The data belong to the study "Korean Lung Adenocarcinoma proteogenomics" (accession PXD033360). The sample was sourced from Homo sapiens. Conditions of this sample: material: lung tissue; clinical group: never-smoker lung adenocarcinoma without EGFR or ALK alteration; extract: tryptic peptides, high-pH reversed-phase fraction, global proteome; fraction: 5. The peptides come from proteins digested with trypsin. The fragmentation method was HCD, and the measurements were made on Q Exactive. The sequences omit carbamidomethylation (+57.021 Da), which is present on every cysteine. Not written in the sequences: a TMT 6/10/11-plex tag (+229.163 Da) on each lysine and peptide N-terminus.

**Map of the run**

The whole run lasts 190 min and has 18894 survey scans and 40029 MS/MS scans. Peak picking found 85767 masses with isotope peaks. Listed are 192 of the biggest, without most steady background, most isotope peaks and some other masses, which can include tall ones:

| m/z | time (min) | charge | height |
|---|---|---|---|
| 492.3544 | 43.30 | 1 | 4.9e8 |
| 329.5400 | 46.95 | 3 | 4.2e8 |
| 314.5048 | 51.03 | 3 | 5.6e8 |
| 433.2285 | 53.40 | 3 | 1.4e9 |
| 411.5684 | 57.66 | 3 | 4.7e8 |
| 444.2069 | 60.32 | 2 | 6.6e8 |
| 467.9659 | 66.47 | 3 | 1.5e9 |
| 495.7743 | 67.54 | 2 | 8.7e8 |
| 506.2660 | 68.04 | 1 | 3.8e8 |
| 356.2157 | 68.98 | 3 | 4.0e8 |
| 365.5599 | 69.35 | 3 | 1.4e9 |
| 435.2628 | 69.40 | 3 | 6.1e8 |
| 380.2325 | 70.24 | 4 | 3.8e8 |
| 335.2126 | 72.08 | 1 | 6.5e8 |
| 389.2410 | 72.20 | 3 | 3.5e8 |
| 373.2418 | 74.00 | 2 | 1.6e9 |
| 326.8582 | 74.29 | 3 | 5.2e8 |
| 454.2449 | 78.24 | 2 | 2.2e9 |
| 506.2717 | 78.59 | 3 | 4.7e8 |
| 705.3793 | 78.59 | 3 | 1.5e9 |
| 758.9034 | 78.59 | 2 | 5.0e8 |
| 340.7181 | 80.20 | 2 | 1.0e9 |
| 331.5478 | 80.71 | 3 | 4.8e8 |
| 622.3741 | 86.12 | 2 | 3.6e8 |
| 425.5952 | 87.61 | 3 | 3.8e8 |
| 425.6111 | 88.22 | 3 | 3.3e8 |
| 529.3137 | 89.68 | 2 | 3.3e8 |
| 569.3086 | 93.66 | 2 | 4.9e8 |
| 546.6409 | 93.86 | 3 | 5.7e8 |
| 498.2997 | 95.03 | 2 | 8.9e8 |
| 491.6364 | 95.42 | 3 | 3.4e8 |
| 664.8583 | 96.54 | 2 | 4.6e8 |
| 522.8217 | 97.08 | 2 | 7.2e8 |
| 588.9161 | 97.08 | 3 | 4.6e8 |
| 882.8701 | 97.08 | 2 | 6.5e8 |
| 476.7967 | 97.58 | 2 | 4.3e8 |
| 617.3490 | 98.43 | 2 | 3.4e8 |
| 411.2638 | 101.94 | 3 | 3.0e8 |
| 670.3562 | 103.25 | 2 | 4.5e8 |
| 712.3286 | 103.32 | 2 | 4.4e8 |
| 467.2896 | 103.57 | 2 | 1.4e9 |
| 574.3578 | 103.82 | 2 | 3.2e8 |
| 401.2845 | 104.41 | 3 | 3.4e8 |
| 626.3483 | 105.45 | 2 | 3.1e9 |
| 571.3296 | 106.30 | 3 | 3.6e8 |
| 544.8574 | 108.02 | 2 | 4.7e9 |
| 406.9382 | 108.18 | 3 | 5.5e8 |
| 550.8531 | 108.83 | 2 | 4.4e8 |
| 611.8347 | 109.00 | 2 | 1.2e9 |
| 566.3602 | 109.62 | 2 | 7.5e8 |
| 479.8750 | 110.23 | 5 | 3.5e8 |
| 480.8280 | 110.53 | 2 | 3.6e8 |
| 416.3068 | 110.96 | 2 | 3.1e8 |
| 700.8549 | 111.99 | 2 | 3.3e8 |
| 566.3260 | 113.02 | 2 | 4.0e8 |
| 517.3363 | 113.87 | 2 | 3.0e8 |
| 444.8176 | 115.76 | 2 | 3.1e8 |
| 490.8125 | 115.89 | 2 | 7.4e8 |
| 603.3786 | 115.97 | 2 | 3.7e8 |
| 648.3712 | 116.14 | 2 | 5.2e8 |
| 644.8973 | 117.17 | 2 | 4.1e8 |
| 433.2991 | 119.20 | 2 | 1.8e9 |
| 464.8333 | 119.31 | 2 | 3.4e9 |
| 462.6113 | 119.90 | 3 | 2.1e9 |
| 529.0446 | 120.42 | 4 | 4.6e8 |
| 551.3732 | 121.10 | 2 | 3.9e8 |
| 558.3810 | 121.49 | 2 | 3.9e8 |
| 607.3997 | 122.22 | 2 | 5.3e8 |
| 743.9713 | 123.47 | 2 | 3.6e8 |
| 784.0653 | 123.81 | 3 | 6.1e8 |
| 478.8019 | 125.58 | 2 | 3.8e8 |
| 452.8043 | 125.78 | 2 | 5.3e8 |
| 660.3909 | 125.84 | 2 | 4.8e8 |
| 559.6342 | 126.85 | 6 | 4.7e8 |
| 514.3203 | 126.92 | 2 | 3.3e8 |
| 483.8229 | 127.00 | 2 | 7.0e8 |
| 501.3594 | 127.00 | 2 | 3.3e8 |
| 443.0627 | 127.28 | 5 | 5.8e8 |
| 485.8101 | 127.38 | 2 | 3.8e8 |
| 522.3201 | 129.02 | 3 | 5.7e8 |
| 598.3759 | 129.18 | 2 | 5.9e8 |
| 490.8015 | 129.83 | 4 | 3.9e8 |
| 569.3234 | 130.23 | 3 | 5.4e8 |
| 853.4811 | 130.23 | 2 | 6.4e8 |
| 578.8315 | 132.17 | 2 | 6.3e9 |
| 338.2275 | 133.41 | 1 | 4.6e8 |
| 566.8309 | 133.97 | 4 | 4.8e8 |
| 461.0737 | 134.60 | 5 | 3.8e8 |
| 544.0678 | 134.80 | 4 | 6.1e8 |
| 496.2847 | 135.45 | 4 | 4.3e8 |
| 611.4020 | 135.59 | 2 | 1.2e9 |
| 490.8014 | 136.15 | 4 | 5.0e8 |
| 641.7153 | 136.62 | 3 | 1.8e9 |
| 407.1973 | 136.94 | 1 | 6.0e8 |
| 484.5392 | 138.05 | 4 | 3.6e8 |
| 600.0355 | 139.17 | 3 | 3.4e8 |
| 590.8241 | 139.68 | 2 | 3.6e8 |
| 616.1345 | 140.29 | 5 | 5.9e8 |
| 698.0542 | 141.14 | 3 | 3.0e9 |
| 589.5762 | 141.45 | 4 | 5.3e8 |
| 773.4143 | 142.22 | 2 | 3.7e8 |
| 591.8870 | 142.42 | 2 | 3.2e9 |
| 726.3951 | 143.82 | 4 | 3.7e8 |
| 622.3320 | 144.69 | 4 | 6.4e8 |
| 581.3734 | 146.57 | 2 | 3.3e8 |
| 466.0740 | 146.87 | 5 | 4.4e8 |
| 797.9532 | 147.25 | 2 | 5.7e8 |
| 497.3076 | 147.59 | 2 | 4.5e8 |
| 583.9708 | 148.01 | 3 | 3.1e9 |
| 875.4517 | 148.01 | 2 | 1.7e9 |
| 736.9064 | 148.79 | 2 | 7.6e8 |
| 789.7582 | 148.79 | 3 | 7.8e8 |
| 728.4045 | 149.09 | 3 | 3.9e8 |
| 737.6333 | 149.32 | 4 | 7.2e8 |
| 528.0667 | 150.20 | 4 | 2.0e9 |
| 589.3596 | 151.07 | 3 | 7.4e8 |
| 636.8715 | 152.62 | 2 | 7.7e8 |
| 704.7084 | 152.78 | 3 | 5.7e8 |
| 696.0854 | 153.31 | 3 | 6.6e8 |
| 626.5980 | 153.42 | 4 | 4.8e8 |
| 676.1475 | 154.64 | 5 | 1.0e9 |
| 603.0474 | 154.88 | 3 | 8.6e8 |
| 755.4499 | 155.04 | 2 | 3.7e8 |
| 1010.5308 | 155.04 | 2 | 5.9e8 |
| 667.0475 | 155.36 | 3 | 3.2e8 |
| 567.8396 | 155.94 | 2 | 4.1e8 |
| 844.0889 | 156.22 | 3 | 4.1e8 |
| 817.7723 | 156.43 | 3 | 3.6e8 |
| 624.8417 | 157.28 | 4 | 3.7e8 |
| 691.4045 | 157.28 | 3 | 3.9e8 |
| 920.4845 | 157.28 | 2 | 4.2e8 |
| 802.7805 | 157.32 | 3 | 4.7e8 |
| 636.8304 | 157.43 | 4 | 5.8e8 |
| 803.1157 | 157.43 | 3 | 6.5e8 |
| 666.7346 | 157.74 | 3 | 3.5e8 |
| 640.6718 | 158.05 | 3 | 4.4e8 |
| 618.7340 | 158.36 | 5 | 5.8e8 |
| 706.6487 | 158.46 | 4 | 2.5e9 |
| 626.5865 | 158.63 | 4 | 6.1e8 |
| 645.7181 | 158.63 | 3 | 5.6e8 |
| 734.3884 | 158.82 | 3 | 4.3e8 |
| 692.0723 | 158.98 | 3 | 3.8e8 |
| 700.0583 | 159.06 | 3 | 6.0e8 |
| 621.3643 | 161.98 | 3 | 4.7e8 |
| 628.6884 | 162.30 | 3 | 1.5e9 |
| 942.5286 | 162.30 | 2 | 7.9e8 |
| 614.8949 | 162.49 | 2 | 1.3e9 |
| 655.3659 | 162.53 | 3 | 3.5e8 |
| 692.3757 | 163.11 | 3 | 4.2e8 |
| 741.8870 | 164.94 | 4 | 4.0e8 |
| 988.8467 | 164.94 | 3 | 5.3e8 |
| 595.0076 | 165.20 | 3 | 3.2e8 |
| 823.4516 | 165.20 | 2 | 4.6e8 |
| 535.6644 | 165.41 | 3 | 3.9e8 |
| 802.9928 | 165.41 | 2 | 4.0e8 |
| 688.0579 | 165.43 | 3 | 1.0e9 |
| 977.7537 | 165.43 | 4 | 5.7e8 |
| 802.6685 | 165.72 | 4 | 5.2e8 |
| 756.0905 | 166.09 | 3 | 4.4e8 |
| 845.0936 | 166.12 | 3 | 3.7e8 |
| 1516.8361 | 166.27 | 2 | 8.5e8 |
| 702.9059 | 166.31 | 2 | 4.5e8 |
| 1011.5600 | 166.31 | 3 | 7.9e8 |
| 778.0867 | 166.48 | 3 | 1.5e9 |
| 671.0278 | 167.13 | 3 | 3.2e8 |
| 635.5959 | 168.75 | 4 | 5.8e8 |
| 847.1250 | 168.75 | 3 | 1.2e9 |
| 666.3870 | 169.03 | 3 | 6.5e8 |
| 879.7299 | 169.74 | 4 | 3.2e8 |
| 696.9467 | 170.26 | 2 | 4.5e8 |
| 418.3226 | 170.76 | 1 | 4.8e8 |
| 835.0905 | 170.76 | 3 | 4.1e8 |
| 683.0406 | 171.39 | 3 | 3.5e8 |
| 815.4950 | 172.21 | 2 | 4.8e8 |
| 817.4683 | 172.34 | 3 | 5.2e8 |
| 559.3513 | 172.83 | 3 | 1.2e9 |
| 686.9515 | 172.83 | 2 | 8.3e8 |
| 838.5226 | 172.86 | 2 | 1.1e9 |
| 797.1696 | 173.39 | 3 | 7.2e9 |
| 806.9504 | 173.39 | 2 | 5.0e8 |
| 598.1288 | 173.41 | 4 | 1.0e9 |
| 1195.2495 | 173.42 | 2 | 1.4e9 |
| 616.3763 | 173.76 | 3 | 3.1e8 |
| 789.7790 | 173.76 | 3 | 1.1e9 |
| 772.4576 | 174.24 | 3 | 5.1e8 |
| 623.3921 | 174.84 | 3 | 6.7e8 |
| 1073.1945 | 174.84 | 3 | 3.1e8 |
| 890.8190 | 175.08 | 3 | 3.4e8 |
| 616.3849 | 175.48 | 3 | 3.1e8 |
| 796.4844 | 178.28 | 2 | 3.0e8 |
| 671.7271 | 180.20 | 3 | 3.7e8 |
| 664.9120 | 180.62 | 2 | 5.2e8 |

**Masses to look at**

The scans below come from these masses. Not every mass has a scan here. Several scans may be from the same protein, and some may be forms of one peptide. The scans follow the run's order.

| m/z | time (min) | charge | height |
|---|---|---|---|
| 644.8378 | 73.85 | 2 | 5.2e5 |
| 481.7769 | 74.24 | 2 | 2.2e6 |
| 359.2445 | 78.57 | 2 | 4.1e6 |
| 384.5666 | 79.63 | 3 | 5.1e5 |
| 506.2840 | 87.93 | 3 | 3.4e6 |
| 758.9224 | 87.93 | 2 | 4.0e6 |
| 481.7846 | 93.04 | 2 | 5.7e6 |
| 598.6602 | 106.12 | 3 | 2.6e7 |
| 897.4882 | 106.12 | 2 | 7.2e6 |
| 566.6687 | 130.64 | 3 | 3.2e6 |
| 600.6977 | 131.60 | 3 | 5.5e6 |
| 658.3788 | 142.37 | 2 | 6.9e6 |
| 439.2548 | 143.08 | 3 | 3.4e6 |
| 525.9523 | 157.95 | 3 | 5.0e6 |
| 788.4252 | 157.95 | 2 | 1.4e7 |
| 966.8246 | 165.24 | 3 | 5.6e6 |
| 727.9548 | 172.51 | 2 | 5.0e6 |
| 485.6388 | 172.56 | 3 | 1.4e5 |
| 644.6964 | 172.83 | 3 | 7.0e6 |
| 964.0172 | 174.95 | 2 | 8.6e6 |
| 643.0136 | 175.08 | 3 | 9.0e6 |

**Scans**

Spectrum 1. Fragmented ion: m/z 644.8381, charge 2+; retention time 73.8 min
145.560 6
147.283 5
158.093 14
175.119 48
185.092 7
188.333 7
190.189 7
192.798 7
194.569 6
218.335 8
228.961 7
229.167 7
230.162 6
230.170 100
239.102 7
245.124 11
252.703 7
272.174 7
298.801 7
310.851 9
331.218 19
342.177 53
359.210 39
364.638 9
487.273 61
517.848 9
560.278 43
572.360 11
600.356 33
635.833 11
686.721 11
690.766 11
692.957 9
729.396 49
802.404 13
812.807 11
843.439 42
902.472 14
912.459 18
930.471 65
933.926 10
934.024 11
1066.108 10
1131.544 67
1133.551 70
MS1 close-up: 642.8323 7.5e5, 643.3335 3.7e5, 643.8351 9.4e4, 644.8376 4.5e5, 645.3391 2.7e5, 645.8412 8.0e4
Likeliest peptide: EQLENSPSR
Probability: 0.99
Peak labels:
158.093  y1-NH3
175.119  y1
185.092  int. SP
230.170  cleaved tag
245.124  y2-NH3
331.218  a1
342.177  y3-NH3
359.210  b1
487.273  b2
560.278  y5
572.360  a3
600.356  b3
635.833  precursor-H2O²⁺
729.396  b4
802.404  y7
843.439  b5
902.472  a6
912.459  b6-H2O
930.471  b6

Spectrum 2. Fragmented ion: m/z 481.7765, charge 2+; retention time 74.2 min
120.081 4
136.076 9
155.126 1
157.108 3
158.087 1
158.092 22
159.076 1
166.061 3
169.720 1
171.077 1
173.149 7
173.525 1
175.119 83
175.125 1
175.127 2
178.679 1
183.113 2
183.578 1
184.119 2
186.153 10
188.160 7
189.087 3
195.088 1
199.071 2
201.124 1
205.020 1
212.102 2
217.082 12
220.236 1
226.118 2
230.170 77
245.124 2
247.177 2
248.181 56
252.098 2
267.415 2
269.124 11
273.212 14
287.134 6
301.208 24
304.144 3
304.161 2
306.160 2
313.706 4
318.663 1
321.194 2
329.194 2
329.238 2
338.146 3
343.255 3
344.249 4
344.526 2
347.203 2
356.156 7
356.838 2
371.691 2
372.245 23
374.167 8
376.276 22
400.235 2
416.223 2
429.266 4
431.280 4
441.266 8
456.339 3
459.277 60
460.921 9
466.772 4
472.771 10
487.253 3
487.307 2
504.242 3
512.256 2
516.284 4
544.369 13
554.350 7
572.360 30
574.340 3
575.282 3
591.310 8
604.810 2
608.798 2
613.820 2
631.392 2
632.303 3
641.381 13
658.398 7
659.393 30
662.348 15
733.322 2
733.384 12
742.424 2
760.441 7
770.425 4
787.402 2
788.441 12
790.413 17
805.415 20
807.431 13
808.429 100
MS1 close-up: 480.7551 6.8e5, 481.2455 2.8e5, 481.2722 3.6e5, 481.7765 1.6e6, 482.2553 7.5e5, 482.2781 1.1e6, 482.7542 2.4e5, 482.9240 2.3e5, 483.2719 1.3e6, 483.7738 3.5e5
Likeliest peptide: AASLSER
Probability: 0.80
Peak labels:
157.108  y1-H2O
158.092  y1-NH3
159.076  int. AS
175.119  y1
183.113  int. SL-H2O
189.087  int. SE-CO
199.071  int. SE-H2O
201.124  int. SL
217.082  int. SE
230.170  cleaved tag
273.212  a1
287.134  y2-NH3
301.208  b1
304.161  y2
344.249  a2
372.245  b2
374.167  y3-NH3
431.280  a3
441.266  b3-H2O
459.277  b3
472.771  precursor-H2O²⁺
487.253  y4-NH3
544.369  a4
554.350  b4-H2O
572.360  b4
591.310  y5
641.381  b5-H2O
659.393  b5
662.348  y6
760.441  a6
770.425  b6-H2O
788.441  b6

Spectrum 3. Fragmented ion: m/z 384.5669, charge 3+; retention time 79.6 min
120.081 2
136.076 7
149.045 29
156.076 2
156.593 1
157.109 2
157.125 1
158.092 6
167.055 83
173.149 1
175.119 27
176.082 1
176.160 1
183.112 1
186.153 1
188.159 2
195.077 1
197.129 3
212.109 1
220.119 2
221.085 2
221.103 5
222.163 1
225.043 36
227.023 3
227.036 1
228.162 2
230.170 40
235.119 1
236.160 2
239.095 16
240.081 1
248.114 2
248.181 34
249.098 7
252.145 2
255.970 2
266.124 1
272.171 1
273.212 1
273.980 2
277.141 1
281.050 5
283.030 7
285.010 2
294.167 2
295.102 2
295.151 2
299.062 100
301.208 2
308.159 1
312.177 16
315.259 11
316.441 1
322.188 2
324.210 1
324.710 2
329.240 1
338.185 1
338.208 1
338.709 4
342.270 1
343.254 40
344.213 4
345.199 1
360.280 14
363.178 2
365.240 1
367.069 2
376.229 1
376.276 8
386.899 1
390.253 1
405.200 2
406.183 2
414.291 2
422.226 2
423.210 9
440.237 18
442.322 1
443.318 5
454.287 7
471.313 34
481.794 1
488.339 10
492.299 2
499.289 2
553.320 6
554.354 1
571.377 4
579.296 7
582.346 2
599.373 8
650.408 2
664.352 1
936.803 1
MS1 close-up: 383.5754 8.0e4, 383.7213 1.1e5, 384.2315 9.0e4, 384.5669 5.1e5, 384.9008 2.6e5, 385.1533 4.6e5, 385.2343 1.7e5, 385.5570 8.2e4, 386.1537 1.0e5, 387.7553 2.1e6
Likeliest peptide: LQQLQHR
Probability: 0.99
Peak labels:
156.593  y2²⁺
157.109  y1-H2O
158.092  y1-NH3
175.119  y1
212.109  y3-NH3²⁺
230.170  cleaved tag
294.167  y2-H2O
295.151  y2-NH3
312.177  y2
315.259  a1
343.254  b1
422.226  y3-H2O
423.210  y3-NH3
440.237  y3
443.318  a2
454.287  b2-NH3
471.313  b2
553.320  y4
571.377  a3
582.346  b3-NH3
599.373  b3
664.352  y5-NH3

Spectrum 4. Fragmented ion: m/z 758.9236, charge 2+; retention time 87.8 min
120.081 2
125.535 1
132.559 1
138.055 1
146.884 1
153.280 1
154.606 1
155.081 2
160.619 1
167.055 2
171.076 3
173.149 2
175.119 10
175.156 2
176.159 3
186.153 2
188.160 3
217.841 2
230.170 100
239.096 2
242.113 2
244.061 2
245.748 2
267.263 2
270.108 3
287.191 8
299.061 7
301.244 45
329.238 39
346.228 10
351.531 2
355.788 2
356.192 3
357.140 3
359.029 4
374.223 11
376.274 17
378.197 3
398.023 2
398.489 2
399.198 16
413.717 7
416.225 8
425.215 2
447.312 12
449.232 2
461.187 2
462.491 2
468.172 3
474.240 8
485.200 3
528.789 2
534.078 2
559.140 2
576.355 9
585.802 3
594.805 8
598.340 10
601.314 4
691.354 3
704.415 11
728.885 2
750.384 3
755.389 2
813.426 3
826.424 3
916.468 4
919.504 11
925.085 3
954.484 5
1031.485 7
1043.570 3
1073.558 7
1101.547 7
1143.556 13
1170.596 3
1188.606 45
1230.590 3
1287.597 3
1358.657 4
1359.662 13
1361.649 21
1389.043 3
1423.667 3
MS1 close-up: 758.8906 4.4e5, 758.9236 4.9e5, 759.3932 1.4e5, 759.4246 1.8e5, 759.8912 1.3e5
Likeliest peptide: VPGDSQQEAK
Probability: 0.98
Peak labels:
230.170  cleaved tag
270.108  int. PGD
301.244  a1
329.238  b1
357.140  int. PGDS
376.274  y1
447.312  y2
485.200  int. PGDSQ
576.355  y3
585.802  y9-H2O²⁺
594.805  y9²⁺
598.340  b4
704.415  y4
813.426  b6
919.504  y6
1170.596  y9-H2O
1188.606  y9

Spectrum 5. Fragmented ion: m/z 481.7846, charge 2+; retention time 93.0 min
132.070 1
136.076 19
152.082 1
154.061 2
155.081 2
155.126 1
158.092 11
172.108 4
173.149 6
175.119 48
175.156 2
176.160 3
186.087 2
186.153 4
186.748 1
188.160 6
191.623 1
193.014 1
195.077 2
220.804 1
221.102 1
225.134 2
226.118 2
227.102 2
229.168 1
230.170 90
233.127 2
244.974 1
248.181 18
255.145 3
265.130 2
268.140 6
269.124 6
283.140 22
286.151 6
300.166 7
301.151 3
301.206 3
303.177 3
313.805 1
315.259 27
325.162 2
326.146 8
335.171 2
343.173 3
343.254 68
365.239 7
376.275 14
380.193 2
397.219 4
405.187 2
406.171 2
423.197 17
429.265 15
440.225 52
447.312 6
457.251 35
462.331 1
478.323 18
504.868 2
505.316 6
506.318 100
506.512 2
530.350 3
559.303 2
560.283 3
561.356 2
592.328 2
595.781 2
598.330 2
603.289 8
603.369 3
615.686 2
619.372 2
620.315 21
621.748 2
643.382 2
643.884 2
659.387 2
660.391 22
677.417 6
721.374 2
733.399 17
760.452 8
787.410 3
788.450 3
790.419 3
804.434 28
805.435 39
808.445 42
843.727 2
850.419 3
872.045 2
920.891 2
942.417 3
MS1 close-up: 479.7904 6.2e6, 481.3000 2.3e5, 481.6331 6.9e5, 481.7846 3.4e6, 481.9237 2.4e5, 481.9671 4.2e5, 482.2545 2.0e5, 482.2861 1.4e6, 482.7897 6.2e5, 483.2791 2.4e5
Likeliest peptide: no peptide assigned

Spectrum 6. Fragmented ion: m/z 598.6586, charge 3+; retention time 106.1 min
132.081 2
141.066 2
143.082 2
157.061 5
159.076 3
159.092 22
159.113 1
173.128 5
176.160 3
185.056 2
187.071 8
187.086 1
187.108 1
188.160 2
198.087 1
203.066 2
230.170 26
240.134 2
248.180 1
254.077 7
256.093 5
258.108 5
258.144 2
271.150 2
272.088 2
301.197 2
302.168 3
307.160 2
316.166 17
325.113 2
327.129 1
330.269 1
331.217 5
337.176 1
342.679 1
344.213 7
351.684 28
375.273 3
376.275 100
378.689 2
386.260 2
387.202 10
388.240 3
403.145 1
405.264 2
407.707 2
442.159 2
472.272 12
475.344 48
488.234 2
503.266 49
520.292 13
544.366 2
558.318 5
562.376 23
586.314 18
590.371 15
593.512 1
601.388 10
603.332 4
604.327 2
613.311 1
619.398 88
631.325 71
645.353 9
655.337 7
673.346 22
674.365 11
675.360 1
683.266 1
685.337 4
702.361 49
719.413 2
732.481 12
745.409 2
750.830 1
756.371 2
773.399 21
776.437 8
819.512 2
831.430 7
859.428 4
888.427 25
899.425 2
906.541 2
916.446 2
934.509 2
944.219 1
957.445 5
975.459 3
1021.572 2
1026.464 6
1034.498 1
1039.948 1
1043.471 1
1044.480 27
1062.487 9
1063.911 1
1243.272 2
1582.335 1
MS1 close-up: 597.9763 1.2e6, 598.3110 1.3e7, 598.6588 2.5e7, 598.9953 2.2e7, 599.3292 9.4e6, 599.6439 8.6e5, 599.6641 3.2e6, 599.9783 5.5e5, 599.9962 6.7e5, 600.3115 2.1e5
Likeliest peptide: TGDQAADSSLGSVK
Probability: 0.99
Peak labels:
143.082  int. AA
159.076  int. AD-CO
159.113  int. SV-CO
185.056  int. DS-H2O
187.071  int. AD
187.108  int. SV
203.066  int. DS
230.170  cleaved tag
240.134  int. SLG-H2O
258.108  int. AAD
258.144  int. SLG
301.197  y4-H2O²⁺
331.217  b1
376.275  y1
388.240  b2
475.344  y2
503.266  b3
544.366  y3-H2O
562.376  y3
601.388  y4-H2O
603.332  a4
613.311  b4-H2O
619.398  y4
631.325  b4
674.365  a5
685.337  b5-NH3
702.361  b5
732.481  y5
745.409  a6
756.371  b6-NH3
773.399  b6
819.512  y6
888.427  b7
906.541  y7
957.445  b8-H2O
975.459  b8
1021.572  y8
1034.498  a9
1044.480  b9-H2O
1062.487  b9

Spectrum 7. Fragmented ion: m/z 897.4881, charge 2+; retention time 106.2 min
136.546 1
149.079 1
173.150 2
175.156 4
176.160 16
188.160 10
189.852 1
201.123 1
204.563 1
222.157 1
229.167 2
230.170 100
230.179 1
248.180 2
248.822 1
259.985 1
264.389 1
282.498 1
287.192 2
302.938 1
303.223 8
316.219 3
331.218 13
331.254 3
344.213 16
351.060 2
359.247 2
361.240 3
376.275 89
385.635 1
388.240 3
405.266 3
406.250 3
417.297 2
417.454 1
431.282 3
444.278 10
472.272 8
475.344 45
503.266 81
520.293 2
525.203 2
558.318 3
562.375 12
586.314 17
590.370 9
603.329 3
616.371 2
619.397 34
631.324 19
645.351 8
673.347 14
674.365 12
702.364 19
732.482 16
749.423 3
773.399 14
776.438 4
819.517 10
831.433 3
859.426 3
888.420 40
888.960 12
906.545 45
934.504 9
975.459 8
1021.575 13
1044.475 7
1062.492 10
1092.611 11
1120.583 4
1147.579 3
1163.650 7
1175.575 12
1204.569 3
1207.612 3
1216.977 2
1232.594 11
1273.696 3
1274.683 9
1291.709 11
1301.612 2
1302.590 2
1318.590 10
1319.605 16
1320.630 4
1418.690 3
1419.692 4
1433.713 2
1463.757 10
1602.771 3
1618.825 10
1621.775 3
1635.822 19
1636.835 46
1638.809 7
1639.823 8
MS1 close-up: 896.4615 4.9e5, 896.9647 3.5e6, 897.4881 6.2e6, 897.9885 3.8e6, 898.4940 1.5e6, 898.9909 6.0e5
The same neutral mass as scan 6, in a different charge state and at about the same time. The peaks in common include scan 6's y1, y2, y3, y4, y5, y6, y7 and y8.
Likeliest peptide: TGDQAADSSLGSVK
Probability: 0.99
Peak labels:
201.123  int. SL
230.170  cleaved tag
303.223  a1
331.218  b1
359.247  y1-NH3
376.275  y1
388.240  b2
475.344  y2
503.266  b3
562.375  y3
603.329  a4
619.397  y4
631.324  b4
674.365  a5
702.364  b5
732.482  y5
773.399  b6
819.517  y6
888.420  b7
906.545  y7
975.459  b8
1021.575  y8
1044.475  b9-H2O
1062.492  b9
1092.611  y9
1147.579  a10
1163.650  y10
1175.575  b10
1232.594  b11
1273.696  y11-H2O
1274.683  y11-NH3
1291.709  y11
1301.612  b12-H2O
1302.590  b12-NH3
1418.690  b13
1419.692  b13 13C
1463.757  y13

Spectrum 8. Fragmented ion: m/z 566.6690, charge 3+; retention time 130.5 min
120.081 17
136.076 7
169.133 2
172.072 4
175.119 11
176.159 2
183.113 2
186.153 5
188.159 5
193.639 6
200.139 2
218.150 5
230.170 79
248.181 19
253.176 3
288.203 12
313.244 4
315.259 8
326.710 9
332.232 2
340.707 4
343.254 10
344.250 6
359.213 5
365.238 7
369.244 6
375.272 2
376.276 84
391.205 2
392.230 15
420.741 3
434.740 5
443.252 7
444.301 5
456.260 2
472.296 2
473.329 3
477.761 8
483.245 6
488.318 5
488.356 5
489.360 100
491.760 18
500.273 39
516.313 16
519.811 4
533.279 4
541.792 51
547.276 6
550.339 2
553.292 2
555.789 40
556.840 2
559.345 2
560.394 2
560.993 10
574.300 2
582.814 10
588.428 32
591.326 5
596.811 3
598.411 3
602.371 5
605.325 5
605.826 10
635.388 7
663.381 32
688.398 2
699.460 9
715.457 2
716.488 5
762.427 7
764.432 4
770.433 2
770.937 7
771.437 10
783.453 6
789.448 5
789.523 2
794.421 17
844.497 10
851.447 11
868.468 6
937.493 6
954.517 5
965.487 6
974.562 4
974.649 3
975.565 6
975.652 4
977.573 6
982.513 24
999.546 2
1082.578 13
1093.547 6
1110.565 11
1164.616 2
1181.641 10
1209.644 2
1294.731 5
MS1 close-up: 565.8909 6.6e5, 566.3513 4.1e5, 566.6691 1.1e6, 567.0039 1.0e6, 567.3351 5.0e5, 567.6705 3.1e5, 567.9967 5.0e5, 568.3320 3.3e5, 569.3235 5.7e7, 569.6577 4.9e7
Likeliest peptide: RFFMGNQVLK
Probability: 0.99
Peak labels:
120.081  imm. F
172.072  int. GN
193.639  b1²⁺
230.170  cleaved tag
340.707  b3²⁺
376.276  y1
434.740  b5²⁺
483.245  b6-NH3²⁺
489.360  y2
491.760  b6²⁺
516.313  b2-NH3
547.276  b7-NH3²⁺
555.789  b7²⁺
560.993  precursor-NH3³⁺
588.428  y3
596.811  b8-NH3²⁺
605.325  b8²⁺
663.381  b3-NH3
699.460  y4-NH3
716.488  y4
794.421  b4-NH3
851.447  b5-NH3
868.468  b5
954.517  a6
965.487  b6-NH3
982.513  b6
1082.578  a7
1093.547  b7-NH3
1110.565  b7
1181.641  a8
1209.644  b8

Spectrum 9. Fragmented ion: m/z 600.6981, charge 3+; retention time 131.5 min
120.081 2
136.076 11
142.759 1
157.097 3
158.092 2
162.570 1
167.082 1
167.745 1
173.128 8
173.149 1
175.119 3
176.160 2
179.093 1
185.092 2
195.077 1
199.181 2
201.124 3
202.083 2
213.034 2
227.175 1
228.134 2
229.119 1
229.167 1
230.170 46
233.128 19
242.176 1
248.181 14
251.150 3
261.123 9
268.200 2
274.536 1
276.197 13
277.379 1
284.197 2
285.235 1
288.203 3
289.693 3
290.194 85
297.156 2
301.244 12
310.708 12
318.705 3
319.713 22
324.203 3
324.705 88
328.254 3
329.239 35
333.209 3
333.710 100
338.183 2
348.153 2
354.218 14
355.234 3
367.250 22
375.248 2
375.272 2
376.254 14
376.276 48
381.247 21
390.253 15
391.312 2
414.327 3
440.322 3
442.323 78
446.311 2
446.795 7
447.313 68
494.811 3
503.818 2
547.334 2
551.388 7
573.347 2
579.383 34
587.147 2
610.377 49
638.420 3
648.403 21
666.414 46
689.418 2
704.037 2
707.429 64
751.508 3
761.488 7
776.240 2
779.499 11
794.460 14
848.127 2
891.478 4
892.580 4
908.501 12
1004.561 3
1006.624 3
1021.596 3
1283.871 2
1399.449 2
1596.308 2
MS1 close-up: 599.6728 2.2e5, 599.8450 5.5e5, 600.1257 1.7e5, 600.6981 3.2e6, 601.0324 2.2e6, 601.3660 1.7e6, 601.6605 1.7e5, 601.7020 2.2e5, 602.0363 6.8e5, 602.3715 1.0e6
Likeliest peptide: VIHSILNSPYAK
Probability: 0.99
Peak labels:
136.076  imm. Y
157.097  int. SP-CO
167.082  int. SP-H2O
173.128  int. SI-CO
185.092  int. SP
199.181  int. IL-CO
201.124  int. SI
202.083  int. NS
227.175  int. IL
228.134  int. LN
230.170  cleaved tag
233.128  int. PY-CO
251.150  int. IH
261.123  int. PY
290.194  b3²⁺
301.244  a1
324.705  b4-H2O²⁺
329.239  b1
333.710  b4²⁺
338.183  int. IHS
348.153  int. SPY
354.218  y4²⁺
376.276  y1
381.247  b5-H2O²⁺
390.253  b5²⁺
414.327  a2
442.323  b2
446.795  b6²⁺
447.313  y2
494.811  b7-H2O²⁺
503.818  b7²⁺
547.334  b8²⁺
551.388  a3
579.383  b3
610.377  y3
638.420  a4
648.403  b4-H2O
666.414  b4
689.418  y4-H2O
707.429  y4
751.508  a5
761.488  b5-H2O
779.499  b5
794.460  y5
891.478  y6-NH3
892.580  b6
908.501  y6
1004.561  y7-NH3
1006.624  b7
1021.596  y7

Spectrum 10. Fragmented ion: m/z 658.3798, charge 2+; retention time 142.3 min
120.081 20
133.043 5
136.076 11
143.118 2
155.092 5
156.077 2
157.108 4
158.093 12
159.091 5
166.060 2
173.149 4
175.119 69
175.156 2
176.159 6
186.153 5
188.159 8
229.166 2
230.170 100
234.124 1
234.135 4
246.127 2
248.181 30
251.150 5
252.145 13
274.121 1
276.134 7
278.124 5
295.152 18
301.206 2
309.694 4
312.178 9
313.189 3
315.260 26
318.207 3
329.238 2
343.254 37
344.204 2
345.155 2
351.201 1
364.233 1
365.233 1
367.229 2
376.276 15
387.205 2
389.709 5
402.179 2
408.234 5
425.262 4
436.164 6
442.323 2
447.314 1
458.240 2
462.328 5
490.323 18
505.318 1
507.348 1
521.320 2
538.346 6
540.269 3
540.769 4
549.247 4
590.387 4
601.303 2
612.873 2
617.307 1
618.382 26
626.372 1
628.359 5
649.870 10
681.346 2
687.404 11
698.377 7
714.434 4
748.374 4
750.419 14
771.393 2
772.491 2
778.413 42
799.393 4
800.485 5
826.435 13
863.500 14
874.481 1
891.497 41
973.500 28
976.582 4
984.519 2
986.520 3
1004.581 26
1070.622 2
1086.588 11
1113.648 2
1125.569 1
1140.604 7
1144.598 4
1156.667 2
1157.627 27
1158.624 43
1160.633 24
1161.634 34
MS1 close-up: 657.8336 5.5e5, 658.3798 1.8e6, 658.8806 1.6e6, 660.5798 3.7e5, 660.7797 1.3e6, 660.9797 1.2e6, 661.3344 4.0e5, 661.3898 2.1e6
Likeliest peptide: LFQCLLHR
Probability: 0.99
Peak labels:
120.081  imm. F
133.043  imm. C(cam)
157.108  y1-H2O
158.093  y1-NH3
175.119  y1
230.170  cleaved tag
246.127  int. CL-CO
251.150  int. LH
274.121  int. CL
276.134  int. FQ
295.152  y2-NH3
312.178  y2
315.260  a1
343.254  b1
364.233  int. LLH
387.205  int. CLL
402.179  int. QCL
408.234  y3-NH3
425.262  y3
436.164  int. FQC
462.328  a2
490.323  b2
521.320  y4-NH3
538.346  y4
549.247  int. FQCL
590.387  a3
618.382  b3
649.870  precursor-NH3²⁺
681.346  y5-NH3
698.377  y5
750.419  a4
778.413  b4
826.435  y6
863.500  a5
891.497  b5
973.500  y7
976.582  a6
1004.581  b6

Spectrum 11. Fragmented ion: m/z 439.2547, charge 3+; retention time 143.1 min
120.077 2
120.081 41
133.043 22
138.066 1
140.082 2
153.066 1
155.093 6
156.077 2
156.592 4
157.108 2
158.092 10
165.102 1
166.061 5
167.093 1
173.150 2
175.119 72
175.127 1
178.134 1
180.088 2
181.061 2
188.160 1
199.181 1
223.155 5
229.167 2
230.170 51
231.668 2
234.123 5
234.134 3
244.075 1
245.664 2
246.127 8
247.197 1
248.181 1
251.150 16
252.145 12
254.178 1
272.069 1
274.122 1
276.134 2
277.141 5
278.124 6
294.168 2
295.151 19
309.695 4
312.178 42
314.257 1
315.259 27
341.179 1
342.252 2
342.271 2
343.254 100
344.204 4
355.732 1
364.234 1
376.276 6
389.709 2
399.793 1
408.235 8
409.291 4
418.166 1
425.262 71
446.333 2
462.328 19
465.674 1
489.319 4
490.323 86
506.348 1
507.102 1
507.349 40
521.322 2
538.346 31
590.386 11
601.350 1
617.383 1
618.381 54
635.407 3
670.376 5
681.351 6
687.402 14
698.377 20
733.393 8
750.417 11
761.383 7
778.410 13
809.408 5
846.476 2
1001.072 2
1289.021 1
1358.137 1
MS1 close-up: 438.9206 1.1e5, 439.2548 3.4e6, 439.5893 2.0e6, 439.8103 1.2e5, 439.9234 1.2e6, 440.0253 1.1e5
The same neutral mass as scan 10, at another charge. Recurring here: that scan's b2, b3, b4, y1, y2, y3, y4 and y5.
Likeliest peptide: LFQCLLHR
Probability: 0.99
Peak labels:
120.081  imm. F
133.043  imm. C(cam)
156.592  y2²⁺
157.108  y1-H2O
158.092  y1-NH3
175.119  y1
223.155  int. LH-CO
230.170  cleaved tag
246.127  int. CL-CO
251.150  int. LH
274.122  int. CL
276.134  int. FQ
294.168  y2-H2O
295.151  y2-NH3
312.178  y2
315.259  a1
341.179  y5-NH3²⁺
343.254  b1
364.234  int. LLH
408.235  y3-NH3
425.262  y3
462.328  a2
490.323  b2
521.322  y4-NH3
538.346  y4
590.386  a3
601.350  b3-NH3
618.381  b3
681.351  y5-NH3
698.377  y5
750.417  a4
761.383  b4-NH3
778.410  b4
809.408  y6-NH3

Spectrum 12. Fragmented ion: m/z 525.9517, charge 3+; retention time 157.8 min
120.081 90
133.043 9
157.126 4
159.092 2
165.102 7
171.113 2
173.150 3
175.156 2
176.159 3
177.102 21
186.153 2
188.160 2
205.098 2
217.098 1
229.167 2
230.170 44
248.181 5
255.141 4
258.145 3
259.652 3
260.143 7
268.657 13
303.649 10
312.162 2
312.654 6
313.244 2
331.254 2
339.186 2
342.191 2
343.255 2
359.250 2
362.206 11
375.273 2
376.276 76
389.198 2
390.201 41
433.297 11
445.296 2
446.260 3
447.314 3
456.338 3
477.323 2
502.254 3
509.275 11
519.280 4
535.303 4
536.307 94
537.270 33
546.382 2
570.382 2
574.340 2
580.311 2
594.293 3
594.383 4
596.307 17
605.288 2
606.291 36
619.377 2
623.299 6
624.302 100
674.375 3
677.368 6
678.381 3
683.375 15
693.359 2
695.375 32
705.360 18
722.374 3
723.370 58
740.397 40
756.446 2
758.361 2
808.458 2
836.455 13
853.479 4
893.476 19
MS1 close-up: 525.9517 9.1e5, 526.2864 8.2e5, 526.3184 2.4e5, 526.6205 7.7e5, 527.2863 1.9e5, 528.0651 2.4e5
Likeliest peptide: CFSVLGFCK
Probability: 0.99
Peak labels:
120.081  imm. F
133.043  imm. C(cam)
171.113  int. LG
177.102  int. GF-CO
205.098  int. GF
230.170  cleaved tag
260.143  y2-NH3²⁺
268.657  y2²⁺
342.191  y3²⁺
359.250  y1-NH3
362.206  a1
376.276  y1
390.201  b1
509.275  a2
519.280  y2-NH3
536.307  y2
537.270  b2
596.307  a3
606.291  b3-H2O
624.302  b3
683.375  y3
695.375  a4
705.360  b4-H2O
723.370  b4
740.397  y4
808.458  a5
836.455  b5
853.479  y5
893.476  b6

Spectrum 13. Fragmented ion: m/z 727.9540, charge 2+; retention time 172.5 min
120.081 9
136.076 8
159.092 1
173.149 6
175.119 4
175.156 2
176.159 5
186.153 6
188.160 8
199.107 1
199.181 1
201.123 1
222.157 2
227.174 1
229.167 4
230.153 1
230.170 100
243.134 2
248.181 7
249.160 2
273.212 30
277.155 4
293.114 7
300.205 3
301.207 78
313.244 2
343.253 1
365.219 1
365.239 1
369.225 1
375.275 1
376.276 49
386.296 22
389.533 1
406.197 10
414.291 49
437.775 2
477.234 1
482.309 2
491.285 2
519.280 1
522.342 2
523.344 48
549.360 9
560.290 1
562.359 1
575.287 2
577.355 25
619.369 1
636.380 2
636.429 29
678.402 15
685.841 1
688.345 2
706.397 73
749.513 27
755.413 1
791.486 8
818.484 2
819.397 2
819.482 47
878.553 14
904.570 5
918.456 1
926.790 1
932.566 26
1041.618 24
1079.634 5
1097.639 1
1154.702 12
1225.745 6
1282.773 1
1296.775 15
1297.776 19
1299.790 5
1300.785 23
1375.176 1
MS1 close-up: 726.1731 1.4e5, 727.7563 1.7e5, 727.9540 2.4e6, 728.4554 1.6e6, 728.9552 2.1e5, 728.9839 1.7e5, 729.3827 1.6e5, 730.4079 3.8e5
Likeliest peptide: AIYELLFK
Probability: 0.99
Peak labels:
120.081  imm. F
136.076  imm. Y
199.181  int. LL-CO
227.174  int. LL
230.170  cleaved tag
243.134  int. EL
249.160  int. IY-CO
273.212  a1
277.155  int. IY
293.114  int. YE
301.207  b1
376.276  y1
386.296  a2
406.197  int. IYE
414.291  b2
519.280  int. IYEL
523.344  y2
549.360  a3
577.355  b3
636.429  y3
678.402  a4
706.397  b4
749.513  y4
791.486  a5
819.482  b5
878.553  y5
904.570  a6
932.566  b6
1041.618  y6
1079.634  b7
1154.702  y7

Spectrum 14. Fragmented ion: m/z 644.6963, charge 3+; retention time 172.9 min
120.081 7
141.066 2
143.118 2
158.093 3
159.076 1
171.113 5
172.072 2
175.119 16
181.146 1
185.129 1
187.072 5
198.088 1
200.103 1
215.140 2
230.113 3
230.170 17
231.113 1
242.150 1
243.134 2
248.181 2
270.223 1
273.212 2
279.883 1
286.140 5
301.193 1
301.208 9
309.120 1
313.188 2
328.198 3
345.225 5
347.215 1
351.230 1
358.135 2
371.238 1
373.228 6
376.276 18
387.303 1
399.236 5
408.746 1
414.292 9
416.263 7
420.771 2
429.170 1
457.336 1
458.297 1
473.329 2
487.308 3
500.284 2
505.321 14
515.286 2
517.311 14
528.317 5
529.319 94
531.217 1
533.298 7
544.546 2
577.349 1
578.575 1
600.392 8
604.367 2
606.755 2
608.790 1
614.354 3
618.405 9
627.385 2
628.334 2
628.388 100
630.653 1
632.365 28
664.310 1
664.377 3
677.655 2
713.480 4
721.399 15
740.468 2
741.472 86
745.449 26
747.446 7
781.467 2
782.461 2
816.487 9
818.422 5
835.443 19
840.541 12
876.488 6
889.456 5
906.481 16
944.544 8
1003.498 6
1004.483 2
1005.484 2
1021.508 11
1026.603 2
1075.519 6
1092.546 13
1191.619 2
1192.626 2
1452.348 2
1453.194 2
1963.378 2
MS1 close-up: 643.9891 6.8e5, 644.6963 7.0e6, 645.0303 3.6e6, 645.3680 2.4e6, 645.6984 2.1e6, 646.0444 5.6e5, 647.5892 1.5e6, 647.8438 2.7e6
Likeliest peptide: AIDVLVADANGFTAGLR
Probability: 0.99
Peak labels:
120.081  imm. F
143.118  int. VA-CO
158.093  y1-NH3
159.076  int. AD-CO
171.113  int. VA
172.072  int. NG
175.119  y1
187.072  int. AD
230.113  int. TAG
230.170  cleaved tag
242.150  int. AGL
273.212  a1
286.140  int. VAD
301.208  b1
328.198  y3-NH3
345.225  y3
358.135  int. DANG
399.236  y4-NH3
414.292  b2
416.263  y4
500.284  y5-NH3
517.311  y5
529.319  b3
600.392  a4
628.388  b4
664.377  y6
713.480  a5
721.399  y7
741.472  b5
818.422  y8-NH3
835.443  y8
840.541  b6
889.456  y9-NH3
906.481  y9
1003.498  y10-H2O
1004.483  y10-NH3
1005.484  y10-NH3 13C
1021.508  y10
1026.603  b8
1075.519  y11-NH3
1092.546  y11
1191.619  y12
1192.626  y12 13C

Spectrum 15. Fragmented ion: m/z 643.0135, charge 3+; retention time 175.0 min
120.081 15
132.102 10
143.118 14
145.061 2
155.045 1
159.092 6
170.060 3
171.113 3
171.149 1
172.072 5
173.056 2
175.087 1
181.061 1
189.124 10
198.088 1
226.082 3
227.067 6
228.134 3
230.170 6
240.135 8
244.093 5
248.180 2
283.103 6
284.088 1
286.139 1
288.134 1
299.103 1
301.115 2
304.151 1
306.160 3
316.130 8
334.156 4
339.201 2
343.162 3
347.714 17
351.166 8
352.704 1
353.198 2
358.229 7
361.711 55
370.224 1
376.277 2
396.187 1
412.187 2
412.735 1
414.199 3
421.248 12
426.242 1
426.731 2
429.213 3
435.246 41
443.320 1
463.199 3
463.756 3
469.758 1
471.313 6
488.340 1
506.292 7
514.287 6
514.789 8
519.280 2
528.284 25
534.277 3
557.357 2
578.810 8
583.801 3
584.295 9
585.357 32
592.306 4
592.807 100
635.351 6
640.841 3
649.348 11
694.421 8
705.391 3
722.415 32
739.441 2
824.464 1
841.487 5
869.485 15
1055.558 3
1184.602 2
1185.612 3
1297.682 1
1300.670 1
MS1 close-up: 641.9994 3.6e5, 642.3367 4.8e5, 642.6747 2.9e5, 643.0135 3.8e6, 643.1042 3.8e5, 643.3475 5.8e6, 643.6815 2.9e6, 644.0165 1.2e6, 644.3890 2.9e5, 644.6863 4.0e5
Likeliest peptide: QLNHFWEIVVQDGI
Probability: 0.99
Peak labels:
120.081  imm. F
132.102  y1
145.061  int. DG-CO
159.092  imm. W
171.113  y2-H2O
173.056  int. DG
189.124  y2
228.134  int. LN
230.170  cleaved tag
244.093  int. QD
286.139  y3-H2O
288.134  int. WE-CO
301.115  int. QDG
304.151  y3
306.160  int. FW-CO
316.130  int. WE
334.156  int. FW
343.162  int. VQD
352.704  b4-H2O²⁺
353.198  b4-NH3²⁺
358.229  b1
361.711  b4²⁺
414.199  y4-H2O
426.242  b5-H2O²⁺
426.731  b5-NH3²⁺
429.213  int. WEI
435.246  b5²⁺
443.320  a2
463.199  int. FWE
471.313  b2
519.280  b6-H2O²⁺
528.284  b6²⁺
557.357  a3
583.801  b7-H2O²⁺
584.295  b7-NH3²⁺
585.357  b3
592.807  b7²⁺
640.841  b8-NH3²⁺
649.348  b8²⁺
694.421  a4
705.391  b4-NH3
722.415  b4
841.487  a5
869.485  b5
1055.558  b6
1184.602  b7
1297.682  b8

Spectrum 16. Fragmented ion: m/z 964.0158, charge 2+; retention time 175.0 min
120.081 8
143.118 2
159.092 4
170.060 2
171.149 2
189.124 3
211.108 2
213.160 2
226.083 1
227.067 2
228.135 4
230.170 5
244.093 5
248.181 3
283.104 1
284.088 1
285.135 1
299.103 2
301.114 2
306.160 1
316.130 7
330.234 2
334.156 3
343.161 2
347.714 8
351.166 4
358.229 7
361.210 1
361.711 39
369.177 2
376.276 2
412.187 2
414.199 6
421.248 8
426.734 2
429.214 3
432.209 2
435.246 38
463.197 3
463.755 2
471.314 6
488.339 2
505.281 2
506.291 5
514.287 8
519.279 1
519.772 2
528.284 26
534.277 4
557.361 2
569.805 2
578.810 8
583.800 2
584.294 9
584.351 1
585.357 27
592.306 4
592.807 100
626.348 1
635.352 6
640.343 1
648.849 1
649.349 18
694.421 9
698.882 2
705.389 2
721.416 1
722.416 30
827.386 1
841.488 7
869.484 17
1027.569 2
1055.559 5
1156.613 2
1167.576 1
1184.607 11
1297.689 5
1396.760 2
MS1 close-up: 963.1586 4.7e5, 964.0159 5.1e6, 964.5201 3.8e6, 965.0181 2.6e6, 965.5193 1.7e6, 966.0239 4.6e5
Same neutral mass as scan 15, at another charge and at about the same time. Recurring here: scan 15's b4, b5, b6, b7, b7²⁺, b8, b8²⁺ and y2.
Likeliest peptide: QLNHFWEIVVQDGI
Probability: 0.99
Peak labels:
120.081  imm. F
159.092  imm. W
189.124  y2
213.160  int. IV
228.135  int. LN
230.170  cleaved tag
244.093  int. QD
285.135  int. HF
301.114  int. QDG
306.160  int. FW-CO
316.130  int. WE
330.234  a1
334.156  int. FW
343.161  int. VQD
358.229  b1
414.199  y4-H2O
429.214  int. WEI
432.209  y4
463.197  int. FWE
471.314  b2
528.284  int. WEIV
557.361  a3
583.800  b7-H2O²⁺
584.294  b7-NH3²⁺
585.357  b3
592.807  b7²⁺
640.343  b8-H2O²⁺
649.349  b8²⁺
694.421  a4
698.882  b9²⁺
705.389  b4-NH3
722.416  b4
841.488  a5
869.484  b5
1027.569  a6
1055.559  b6
1156.613  a7
1167.576  b7-NH3
1184.607  b7
1297.689  b8
1396.760  b9

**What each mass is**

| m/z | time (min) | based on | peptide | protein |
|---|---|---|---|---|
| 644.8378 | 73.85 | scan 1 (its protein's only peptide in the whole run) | EQLENSPSR | CCNT1 (rests on one peptide) |
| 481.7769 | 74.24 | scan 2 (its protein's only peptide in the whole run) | AASLSER (uncertain) | TSPYL5 (or a close relative), if the peptide is right (rests on one peptide) |
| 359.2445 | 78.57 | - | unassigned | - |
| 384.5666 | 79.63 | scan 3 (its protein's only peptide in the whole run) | LQQLQHR | DDX11 (or a close relative) (rests on one peptide) |
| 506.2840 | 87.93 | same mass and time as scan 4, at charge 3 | VPGDSQQEAK | BCAS1 |
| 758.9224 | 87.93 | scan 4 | VPGDSQQEAK | BCAS1 |
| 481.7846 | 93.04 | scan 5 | unassigned | - |
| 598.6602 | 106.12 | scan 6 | TGDQAADSSLGSVK | BCAS1 |
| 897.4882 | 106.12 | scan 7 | TGDQAADSSLGSVK | BCAS1 |
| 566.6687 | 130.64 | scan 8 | RFFMGNQVLK | XRCC5 |
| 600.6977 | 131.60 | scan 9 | VIHSILNSPYAK | TUBG2 (or a close relative) |
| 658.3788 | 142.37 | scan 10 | LFQCLLHR | XRCC5 |
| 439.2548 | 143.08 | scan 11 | LFQCLLHR | XRCC5 |
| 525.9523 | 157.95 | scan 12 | CFSVLGFCK | XRCC5 |
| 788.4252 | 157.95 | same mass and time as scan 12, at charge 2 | CFSVLGFCK | XRCC5 |
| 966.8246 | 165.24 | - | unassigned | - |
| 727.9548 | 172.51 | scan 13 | AIYELLFK | RPS10 |
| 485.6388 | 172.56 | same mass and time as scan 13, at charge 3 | AIYELLFK | RPS10 |
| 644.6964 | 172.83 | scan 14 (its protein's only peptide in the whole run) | AIDVLVADANGFTAGLR | MTCL2 (rests on one peptide) |
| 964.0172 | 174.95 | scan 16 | QLNHFWEIVVQDGI | XRCC5 |
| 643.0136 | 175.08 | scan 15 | QLNHFWEIVVQDGI | XRCC5 |

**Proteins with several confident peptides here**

- Scans 4, 6 and 7: 2 peptides of Breast carcinoma-amplified sequence 1 (BCAS1, O75363). These scans cover residues 107-120 and 207-216 of its 584 residues.
- Scans 8, 10, 11, 12, 15 and 16: 4 peptides of X-ray repair cross-complementing protein 5 (XRCC5, P13010). These scans cover residues 339-347, 354-363, 490-497 and 670-683 of its 732 residues.